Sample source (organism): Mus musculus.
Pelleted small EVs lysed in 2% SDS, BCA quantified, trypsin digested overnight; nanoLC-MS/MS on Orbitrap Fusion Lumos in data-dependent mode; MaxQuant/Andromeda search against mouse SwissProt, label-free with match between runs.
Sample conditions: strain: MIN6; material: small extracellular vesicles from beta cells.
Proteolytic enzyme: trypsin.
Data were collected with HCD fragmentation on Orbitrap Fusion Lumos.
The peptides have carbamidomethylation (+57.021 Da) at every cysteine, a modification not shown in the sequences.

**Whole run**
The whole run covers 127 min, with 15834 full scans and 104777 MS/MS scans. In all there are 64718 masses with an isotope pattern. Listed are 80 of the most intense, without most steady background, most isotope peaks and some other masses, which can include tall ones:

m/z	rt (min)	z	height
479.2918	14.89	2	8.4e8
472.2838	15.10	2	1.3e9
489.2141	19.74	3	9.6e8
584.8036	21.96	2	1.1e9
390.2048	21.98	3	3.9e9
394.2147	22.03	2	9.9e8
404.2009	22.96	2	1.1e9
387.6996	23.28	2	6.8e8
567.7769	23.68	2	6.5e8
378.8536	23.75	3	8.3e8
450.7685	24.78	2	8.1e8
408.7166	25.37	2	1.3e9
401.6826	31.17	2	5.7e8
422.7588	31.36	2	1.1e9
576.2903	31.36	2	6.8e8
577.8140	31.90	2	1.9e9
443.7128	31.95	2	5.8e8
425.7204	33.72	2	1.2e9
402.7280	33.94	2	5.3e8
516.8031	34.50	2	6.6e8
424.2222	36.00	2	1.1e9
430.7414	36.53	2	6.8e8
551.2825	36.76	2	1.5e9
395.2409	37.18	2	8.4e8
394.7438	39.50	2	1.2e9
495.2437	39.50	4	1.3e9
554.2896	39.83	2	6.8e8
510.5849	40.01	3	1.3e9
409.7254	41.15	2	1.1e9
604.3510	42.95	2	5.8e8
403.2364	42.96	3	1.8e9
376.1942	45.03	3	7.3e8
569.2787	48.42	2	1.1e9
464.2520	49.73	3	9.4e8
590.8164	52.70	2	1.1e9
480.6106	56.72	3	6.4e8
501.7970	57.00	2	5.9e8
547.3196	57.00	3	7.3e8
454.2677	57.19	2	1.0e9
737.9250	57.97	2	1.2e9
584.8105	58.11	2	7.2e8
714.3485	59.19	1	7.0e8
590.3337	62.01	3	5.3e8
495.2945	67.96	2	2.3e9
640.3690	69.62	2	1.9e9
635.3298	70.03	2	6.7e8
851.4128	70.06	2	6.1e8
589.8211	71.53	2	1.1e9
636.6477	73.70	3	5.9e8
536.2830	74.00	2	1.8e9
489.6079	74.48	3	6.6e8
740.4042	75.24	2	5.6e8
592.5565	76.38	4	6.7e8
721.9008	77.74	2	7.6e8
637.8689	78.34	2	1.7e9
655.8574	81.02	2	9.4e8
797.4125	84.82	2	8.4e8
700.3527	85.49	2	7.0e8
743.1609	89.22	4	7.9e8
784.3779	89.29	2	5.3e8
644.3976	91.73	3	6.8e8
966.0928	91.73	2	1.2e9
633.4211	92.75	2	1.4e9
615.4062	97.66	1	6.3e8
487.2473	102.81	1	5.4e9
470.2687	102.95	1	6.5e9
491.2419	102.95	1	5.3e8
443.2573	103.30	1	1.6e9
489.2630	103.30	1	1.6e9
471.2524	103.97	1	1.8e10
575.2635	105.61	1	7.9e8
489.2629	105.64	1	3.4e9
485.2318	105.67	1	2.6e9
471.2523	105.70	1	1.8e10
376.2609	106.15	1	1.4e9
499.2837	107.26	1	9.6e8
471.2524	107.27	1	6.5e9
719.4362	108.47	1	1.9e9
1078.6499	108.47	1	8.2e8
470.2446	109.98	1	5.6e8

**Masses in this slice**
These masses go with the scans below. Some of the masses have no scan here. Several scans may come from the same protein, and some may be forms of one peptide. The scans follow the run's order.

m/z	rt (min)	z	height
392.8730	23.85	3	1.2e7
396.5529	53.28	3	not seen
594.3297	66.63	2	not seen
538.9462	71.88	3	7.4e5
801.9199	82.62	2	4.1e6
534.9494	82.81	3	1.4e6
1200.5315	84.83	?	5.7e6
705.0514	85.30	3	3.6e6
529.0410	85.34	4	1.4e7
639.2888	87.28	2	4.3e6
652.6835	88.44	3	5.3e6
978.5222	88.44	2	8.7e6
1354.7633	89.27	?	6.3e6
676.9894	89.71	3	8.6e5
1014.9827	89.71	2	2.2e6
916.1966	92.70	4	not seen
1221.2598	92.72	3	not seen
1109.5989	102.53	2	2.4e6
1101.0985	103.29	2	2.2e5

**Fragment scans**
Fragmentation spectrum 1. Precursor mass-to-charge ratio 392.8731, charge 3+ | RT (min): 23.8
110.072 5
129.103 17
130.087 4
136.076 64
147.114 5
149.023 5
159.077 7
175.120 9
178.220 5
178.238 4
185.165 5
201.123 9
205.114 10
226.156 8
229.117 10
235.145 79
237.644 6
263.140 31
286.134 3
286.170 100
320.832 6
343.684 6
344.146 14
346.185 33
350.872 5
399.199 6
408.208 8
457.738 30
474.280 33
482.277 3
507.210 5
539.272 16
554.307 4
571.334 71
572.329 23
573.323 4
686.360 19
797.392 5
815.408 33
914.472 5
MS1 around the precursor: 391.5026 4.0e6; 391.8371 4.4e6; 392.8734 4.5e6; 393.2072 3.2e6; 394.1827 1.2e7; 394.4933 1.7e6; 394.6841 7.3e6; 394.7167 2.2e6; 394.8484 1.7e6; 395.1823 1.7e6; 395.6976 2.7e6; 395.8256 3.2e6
Hits:
1. VYVEDPKGNR 99%
Identified fragments:
175.12 y1
346.19 y3
474.28 y4
237.64 y4(2+)
571.33 y5
286.17 y5(2+)
686.36 y6
343.68 y6(2+)
815.41 y7
408.21 y7(2+)
914.47 y8
457.74 y8(2+)
539.27 y9(2+)
263.14 b2
554.31 y5-NH3
797.39 y7-H2O
399.20 y7-H2O(2+)
235.15 a2
201.12 internal-VE-CO
226.16 internal-PK
229.12 internal-VE
344.15 internal-VED
507.21 internal-YVED
136.08 imm(Y)

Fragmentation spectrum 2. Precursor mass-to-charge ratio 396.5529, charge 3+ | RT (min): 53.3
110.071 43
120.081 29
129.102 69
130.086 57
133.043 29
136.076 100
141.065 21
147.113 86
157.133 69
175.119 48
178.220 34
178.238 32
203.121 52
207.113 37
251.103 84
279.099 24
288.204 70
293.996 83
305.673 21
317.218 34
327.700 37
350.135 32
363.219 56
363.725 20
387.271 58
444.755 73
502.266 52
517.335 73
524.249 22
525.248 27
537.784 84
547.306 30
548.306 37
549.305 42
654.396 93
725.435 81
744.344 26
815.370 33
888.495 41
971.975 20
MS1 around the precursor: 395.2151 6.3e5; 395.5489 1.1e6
Hits:
1. LADYAHSLGLK 99%
Identified fragments:
147.11 y1
317.22 y3
517.34 y5
654.40 y6
327.70 y6(2+)
725.44 y7
363.22 y7(2+)
888.50 y8
444.76 y8(2+)
502.27 y9(2+)
537.78 y10(2+)
129.10 y1-H2O
130.09 y1-NH3
157.13 a2
251.10 internal-DY-CO
279.10 internal-DY
350.14 internal-ADY
110.07 imm(H)
136.08 imm(Y)

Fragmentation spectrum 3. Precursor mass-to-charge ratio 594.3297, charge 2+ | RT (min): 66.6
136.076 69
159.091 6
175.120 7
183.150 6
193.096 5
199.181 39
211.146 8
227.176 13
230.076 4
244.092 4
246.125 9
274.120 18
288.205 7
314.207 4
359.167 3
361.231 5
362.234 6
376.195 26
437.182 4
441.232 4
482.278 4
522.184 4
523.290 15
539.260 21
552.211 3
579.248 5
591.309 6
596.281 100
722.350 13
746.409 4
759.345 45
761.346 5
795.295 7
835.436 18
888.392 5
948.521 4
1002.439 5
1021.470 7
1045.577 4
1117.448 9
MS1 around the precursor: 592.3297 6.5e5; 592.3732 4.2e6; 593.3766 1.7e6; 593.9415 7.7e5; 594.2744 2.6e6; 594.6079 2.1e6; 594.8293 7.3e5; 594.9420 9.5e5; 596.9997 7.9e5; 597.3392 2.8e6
Hits:
1. AAPLLMSTDLR 90%
Identified fragments:
175.12 y1
288.21 y2
591.31 y5
722.35 y6
835.44 y7
948.52 y8
1045.58 y9
523.29 y9(2+)

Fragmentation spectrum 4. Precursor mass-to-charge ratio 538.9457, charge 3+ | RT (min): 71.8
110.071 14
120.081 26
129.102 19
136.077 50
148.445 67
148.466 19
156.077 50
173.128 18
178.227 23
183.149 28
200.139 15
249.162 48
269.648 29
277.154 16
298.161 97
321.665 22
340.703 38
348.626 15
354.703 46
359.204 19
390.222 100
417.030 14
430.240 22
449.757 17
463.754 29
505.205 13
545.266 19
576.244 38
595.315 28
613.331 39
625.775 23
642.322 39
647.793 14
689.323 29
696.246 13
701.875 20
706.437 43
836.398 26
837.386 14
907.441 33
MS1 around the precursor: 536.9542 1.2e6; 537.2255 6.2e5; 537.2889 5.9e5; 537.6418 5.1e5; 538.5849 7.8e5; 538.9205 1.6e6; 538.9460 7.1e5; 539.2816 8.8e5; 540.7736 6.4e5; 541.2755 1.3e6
Hits:
1. RFPHGIAFLADYAH 99%
Identified fragments:
156.08 y1
505.21 y4
576.24 y5
689.32 y6
836.40 y7
907.44 y8
269.65 b4(2+)
595.32 b5
298.16 b5(2+)
354.70 b6(2+)
390.22 b7(2+)
463.75 b8(2+)
613.33 b11(2+)
110.07 imm(H)
120.08 imm(F)
136.08 imm(Y)

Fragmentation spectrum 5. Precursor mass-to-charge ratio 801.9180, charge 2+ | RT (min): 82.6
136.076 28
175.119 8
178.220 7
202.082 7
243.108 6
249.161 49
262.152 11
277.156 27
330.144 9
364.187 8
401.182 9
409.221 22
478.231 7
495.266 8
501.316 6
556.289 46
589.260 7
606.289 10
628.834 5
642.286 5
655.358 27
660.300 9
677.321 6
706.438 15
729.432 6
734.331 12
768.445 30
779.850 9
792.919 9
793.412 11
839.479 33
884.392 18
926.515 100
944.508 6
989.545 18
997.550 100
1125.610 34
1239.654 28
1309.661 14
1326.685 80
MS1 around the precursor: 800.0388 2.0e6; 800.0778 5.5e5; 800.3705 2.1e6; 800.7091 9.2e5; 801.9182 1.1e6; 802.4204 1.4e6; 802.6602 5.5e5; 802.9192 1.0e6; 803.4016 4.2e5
Hits:
1. YLSNQASALVFFSR 99%
Identified fragments:
175.12 y1
262.15 y2
409.22 y3
556.29 y4
655.36 y5
768.45 y6
839.48 y7
926.52 y8
997.55 y9
1125.61 y10
1239.65 y11
1326.69 y12
277.16 b2
364.19 b3
478.23 b4
606.29 b5
677.32 b6
1309.66 y12-NH3
589.26 b5-NH3
660.30 b6-NH3
249.16 a2
792.92 precursor-H2O(2+)
793.41 precursor-NH3(2+)
202.08 internal-SN
243.11 internal-NQ
330.14 internal-SNQ
401.18 internal-SNQA
136.08 imm(Y)

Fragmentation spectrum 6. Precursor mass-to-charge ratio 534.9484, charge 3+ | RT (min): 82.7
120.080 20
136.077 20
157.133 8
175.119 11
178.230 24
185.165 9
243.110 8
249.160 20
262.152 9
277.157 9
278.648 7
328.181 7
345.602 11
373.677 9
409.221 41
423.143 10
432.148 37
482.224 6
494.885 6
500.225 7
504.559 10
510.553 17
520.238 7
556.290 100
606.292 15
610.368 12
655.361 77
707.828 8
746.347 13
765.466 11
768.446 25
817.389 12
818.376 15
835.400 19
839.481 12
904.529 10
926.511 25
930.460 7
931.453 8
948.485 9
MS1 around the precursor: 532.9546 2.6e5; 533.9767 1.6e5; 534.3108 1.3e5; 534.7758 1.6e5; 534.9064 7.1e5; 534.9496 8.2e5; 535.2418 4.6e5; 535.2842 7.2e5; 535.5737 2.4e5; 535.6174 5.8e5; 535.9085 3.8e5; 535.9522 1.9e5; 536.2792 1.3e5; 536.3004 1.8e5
Same neutral mass as scan 5, in a different charge state and at about the same time. Shared peaks include that scan's y1, y2, y3, y4, y5, y6, y7 and y8.
Hits:
1. YLSNQASALVFFSR 99%
Identified fragments:
175.12 y1
262.15 y2
409.22 y3
556.29 y4
278.65 y4(2+)
655.36 y5
328.18 y5(2+)
768.45 y6
839.48 y7
926.51 y8
277.16 b2
606.29 b5
835.40 b8
948.49 b9
746.35 b7-H2O
817.39 b8-H2O
818.38 b8-NH3
930.46 b9-H2O
931.45 b9-NH3
249.16 a2
243.11 internal-NQ
120.08 imm(F)
136.08 imm(Y)

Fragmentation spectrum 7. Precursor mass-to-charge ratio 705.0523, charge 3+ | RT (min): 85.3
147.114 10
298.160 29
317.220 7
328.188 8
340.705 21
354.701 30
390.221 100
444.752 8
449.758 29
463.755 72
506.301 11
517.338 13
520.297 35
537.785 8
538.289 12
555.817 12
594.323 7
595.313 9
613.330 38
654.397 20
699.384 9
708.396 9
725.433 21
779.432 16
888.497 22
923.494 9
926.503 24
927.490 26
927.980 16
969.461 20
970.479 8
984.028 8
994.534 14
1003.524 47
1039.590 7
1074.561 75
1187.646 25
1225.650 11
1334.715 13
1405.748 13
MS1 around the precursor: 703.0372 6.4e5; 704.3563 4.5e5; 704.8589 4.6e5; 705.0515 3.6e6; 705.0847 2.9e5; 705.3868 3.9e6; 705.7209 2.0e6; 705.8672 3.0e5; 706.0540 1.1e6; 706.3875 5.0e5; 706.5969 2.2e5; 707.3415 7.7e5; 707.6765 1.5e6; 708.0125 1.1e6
Compared with scan 4, this peptide measures about 498.32 Da heavier. Recurring here: that scan's b5, b5(2+), b6(2+), b7(2+), b8(2+) and b11(2+). Shifted by that mass: that scan's y1 to 654.40 (y6 here), y4 to 1003.52 (y9 here), y5 to 1074.56 (y10 here), y6 to 1187.65 (y11 here), y7 to 1334.72 (y12 here).
Hits:
1. RFPHGIAFLADYAHSLGLK 99%
Identified fragments:
147.11 y1
317.22 y3
517.34 y5
654.40 y6
725.43 y7
888.50 y8
444.75 y8(2+)
1003.52 y9
1074.56 y10
537.79 y10(2+)
1187.65 y11
594.32 y11(2+)
1334.72 y12
1405.75 y13
538.29 b4
595.31 b5
298.16 b5(2+)
708.40 b6
354.70 b6(2+)
779.43 b7
390.22 b7(2+)
926.50 b8
463.76 b8(2+)
1039.59 b9
520.30 b9(2+)
555.82 b10(2+)
1225.65 b11
613.33 b11(2+)
984.03 b18(2+)

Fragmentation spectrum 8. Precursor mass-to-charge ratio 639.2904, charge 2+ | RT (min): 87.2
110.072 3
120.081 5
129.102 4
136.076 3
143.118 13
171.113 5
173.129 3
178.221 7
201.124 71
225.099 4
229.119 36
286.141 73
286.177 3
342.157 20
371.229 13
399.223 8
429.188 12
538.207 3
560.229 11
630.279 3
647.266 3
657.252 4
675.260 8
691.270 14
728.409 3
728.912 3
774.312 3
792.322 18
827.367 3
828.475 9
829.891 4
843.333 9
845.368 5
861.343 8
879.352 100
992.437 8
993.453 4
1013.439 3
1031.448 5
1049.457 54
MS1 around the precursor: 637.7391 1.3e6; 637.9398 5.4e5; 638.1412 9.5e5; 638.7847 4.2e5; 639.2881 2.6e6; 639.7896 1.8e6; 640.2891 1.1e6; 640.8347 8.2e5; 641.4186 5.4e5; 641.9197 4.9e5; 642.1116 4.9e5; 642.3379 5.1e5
Hits:
1. DLGISTMMSHW 99%
Identified fragments:
342.16 y2
429.19 y3
560.23 y4
691.27 y5
792.32 y6
879.35 y7
992.44 y8
1049.46 y9
229.12 b2
286.14 b3
399.22 b4
774.31 y6-H2O
861.34 y7-H2O
1031.45 y9-H2O
201.12 a2
371.23 a4
630.28 precursor-H2O(2+)
143.12 internal-LG-CO
171.11 internal-LG
225.10 internal-SH
110.07 imm(H)

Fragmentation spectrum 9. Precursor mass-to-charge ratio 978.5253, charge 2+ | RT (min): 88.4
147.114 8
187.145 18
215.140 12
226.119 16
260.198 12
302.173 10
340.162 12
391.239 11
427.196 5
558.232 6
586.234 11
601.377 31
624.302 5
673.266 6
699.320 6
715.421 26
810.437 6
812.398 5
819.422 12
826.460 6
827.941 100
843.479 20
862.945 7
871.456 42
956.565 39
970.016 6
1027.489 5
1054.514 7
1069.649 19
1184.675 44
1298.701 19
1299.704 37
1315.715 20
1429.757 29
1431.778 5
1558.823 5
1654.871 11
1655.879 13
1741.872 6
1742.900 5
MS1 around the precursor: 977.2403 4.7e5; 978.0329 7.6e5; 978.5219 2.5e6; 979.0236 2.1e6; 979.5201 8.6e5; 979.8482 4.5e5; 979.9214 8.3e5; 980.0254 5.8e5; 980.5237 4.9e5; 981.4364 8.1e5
Hits:
1. TISPQNMDILQNPLMIK 99%
Identified fragments:
147.11 y1
260.20 y2
391.24 y3
601.38 y5
715.42 y6
843.48 y7
956.57 y8
1069.65 y9
1184.68 y10
1315.72 y11
1429.76 y12
1654.87 y14
827.94 y14(2+)
871.46 y15(2+)
215.14 b2
302.17 b3
826.46 y7-NH3
1298.70 y11-NH3
819.42 y14-NH3(2+)
862.95 y15-NH3(2+)
624.30 b6-NH3
187.15 a2
970.02 precursor-NH3(2+)
226.12 internal-PQ
340.16 internal-PQN
427.20 internal-SPQN
586.23 internal-PQNMD
699.32 internal-PQNMDI
1655.88 y14 M+1

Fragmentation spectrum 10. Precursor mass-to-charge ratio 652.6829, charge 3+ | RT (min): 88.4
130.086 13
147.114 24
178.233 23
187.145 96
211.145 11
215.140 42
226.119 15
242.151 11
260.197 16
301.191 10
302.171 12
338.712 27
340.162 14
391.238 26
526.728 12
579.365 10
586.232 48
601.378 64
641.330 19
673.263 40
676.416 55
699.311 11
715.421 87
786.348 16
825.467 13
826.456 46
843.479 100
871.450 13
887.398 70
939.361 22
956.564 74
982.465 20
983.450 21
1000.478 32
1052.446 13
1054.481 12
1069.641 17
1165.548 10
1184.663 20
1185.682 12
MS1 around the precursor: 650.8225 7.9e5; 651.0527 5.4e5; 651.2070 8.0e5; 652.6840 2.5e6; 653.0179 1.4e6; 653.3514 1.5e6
Same neutral mass as scan 9, at another charge and at about the same time. The peaks in common include that scan's y3, y5, y6, y7, y8, y9, y10 and y15(2+).
Hits:
1. TISPQNMDILQNPLMIK 99%
Identified fragments:
147.11 y1
260.20 y2
391.24 y3
601.38 y5
301.19 y5(2+)
715.42 y6
843.48 y7
956.56 y8
1069.64 y9
1184.66 y10
871.45 y15(2+)
215.14 b2
302.17 b3
641.33 b6
887.40 b8
1000.48 b9
130.09 y1-NH3
826.46 y7-NH3
982.47 b9-H2O
983.45 b9-NH3
187.15 a2
211.15 internal-PL
226.12 internal-PQ
242.15 internal-LQ
340.16 internal-PQN
586.23 internal-PQNMD
699.31 internal-PQNMDI

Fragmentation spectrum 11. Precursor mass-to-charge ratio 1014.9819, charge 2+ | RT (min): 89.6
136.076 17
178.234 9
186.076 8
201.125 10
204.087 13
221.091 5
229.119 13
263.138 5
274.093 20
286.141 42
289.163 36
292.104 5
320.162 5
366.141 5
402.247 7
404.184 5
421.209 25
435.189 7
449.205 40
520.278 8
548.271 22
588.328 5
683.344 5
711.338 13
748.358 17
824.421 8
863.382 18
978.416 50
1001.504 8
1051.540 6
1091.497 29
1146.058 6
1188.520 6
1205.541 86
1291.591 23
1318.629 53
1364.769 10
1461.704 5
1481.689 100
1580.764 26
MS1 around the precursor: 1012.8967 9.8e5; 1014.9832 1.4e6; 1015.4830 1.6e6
Hits:
1. DLGYVYLNIDDCWIGGR 99%
Identified fragments:
289.16 y3
402.25 y4
588.33 y5
748.36 y6
863.38 y7
978.42 y8
1091.50 y9
1205.54 y10
1318.63 y11
1481.69 y12
1580.76 y13
229.12 b2
286.14 b3
449.21 b4
548.27 b5
711.34 b6
824.42 b7
1051.54 b9
1188.52 y10-NH3
201.13 a2
421.21 a4
520.28 a5
683.34 a6
221.09 internal-GY
263.14 internal-YV
320.16 internal-GYV
136.08 imm(Y)

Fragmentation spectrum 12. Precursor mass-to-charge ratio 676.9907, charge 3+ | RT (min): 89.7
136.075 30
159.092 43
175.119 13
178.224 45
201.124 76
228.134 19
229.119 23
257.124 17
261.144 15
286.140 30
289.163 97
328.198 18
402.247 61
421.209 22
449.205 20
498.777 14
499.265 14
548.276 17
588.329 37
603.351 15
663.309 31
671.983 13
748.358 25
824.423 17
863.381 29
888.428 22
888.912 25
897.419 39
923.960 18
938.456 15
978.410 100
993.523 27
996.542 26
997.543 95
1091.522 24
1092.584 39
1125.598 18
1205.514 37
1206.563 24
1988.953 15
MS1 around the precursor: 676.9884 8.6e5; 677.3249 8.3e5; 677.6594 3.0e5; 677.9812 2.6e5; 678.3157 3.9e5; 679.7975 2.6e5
The same neutral mass as scan 11, at another charge and at about the same time. Shared peaks include that scan's b5, b7, y3, y4, y5, y6, y7 and y8.
Hits:
1. DLGYVYLNIDDCWIGGR 99%
Identified fragments:
175.12 y1
289.16 y3
402.25 y4
588.33 y5
748.36 y6
863.38 y7
978.41 y8
229.12 b2
286.14 b3
449.21 b4
548.28 b5
824.42 b7
938.46 b8
201.12 a2
421.21 a4
228.13 internal-LN
136.08 imm(Y)
159.09 imm(W)

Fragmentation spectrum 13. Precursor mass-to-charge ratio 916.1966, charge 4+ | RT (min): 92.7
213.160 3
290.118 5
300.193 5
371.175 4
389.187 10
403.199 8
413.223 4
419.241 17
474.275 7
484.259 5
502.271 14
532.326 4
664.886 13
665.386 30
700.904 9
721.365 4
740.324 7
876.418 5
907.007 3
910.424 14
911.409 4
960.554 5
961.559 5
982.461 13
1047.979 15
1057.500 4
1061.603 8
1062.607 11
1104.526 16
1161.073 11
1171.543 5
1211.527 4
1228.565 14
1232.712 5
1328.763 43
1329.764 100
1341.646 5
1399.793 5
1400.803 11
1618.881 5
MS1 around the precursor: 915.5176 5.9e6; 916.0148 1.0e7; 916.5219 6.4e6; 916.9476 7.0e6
Hits:
1. HQDVLQPVAGPGHWNDPDMLLIGNFGLSFDESR 90%
Identified fragments:
740.32 y6
910.42 y8
1057.50 y9
1171.54 y10
1228.57 y11
1341.65 y12
721.37 b6
876.42 b16(2+)
982.46 b18(2+)
1047.98 b19(2+)
1104.53 b20(2+)
1161.07 b21(2+)
1211.53 y11-NH3

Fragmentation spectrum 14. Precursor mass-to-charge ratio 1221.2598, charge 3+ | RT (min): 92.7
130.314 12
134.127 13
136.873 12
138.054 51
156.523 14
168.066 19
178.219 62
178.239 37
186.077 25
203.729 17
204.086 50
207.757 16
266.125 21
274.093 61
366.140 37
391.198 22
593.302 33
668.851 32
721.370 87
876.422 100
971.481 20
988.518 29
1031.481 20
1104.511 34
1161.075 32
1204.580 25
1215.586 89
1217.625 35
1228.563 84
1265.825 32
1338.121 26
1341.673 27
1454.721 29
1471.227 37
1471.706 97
Same neutral mass as scan 13, at another charge and at about the same time. Shared peaks include that scan's b6, b16(2+), b20(2+), b21(2+), y11 and y12.
Hits:
1. HQDVLQPVAGPGHWNDPDMLLIGNFGLSFDESR 90%
Identified fragments:
391.20 y3
1228.56 y11
1341.67 y12
1454.72 y13
1471.23 y27(2+)
266.13 b2
593.30 b5
721.37 b6
988.52 b9
668.85 b13(2+)
876.42 b16(2+)
1104.51 b20(2+)
1161.08 b21(2+)
1217.63 b22(2+)
971.48 b9-NH3
1215.59 precursor-NH3(3+)

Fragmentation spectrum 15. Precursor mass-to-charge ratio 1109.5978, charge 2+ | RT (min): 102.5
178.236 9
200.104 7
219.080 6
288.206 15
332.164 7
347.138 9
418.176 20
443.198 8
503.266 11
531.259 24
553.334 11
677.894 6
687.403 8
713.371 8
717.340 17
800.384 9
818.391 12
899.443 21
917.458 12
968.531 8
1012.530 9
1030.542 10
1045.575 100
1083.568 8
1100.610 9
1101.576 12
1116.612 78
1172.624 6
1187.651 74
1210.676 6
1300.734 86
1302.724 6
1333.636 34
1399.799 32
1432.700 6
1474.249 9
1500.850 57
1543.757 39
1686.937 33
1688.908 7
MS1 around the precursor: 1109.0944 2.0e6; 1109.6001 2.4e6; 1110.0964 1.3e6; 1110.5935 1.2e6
Hits:
1. AQM[Oxidation]ALWTVLAAPLLMSTDLR as its M+1 isotope 99%
Identified fragments:
288.21 y2
1045.58 y9
1116.61 y10
1187.65 y11
1300.73 y12
1399.80 y13
1500.85 y14
1686.94 y15
200.10 b2
347.14 b3
418.18 b4
531.26 b5
717.34 b6
818.39 b7
917.46 b8
1030.54 b9
1101.58 b10
1172.62 b11
800.38 b7-H2O
899.44 b8-H2O
1012.53 b9-H2O
1083.57 b10-H2O
503.27 a5
219.08 internal-M[Oxidation]A
332.16 internal-M[Oxidation]AL

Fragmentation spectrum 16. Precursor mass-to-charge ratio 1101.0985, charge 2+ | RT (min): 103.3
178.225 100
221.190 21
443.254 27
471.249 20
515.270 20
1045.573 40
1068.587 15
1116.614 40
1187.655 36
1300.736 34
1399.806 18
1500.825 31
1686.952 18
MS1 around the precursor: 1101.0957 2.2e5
Hits:
1. AQMALWTVLAAPLLMSTDLR 90%
Identified fragments:
1045.57 y9
1116.61 y10
1187.66 y11
1300.74 y12
1399.81 y13
1500.83 y14
1686.95 y15
515.27 b5

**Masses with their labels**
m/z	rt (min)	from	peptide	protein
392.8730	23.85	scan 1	VYVEDPKGNR	-
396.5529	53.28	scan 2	LADYAHSLGLK	Naga
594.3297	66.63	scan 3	AAPLLMSTDLR	Naga
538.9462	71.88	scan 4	RFPHGIAFLADYAH	Naga
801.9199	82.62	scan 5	YLSNQASALVFFSR	Naga
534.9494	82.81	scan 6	YLSNQASALVFFSR	Naga
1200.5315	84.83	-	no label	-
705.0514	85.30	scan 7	RFPHGIAFLADYAHSLGLK	Naga
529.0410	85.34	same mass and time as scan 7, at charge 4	RFPHGIAFLADYAHSLGLK	Naga
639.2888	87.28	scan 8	DLGISTMMSHW	Naga
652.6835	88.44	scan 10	TISPQNMDILQNPLMIK	Naga
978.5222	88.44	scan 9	TISPQNMDILQNPLMIK	Naga
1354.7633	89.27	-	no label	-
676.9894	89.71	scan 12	DLGYVYLNIDDCWIGGR	Naga
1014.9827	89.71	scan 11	DLGYVYLNIDDCWIGGR	Naga
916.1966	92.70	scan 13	HQDVLQPVAGPGHWNDPDMLLIGNFGLSFDESR	Naga
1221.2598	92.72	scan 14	HQDVLQPVAGPGHWNDPDMLLIGNFGLSFDESR	Naga
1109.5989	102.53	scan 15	AQM[Oxidation]ALWTVLAAPLLMSTDLR as its M+1 isotope	Naga
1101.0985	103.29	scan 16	AQMALWTVLAAPLLMSTDLR	Naga

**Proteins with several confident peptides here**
- Scans 2, 3, 4, 5, 6, 7, 8, 9, 10, 11, 12, 13, 14, 15 and 16: 10 peptides of Alpha-N-acetylgalactosaminidase (Naga, Q9QWR8). These scans cover residues 69-85, 97-115, 235-304, 330-343 and 405-415 of its 415 residues.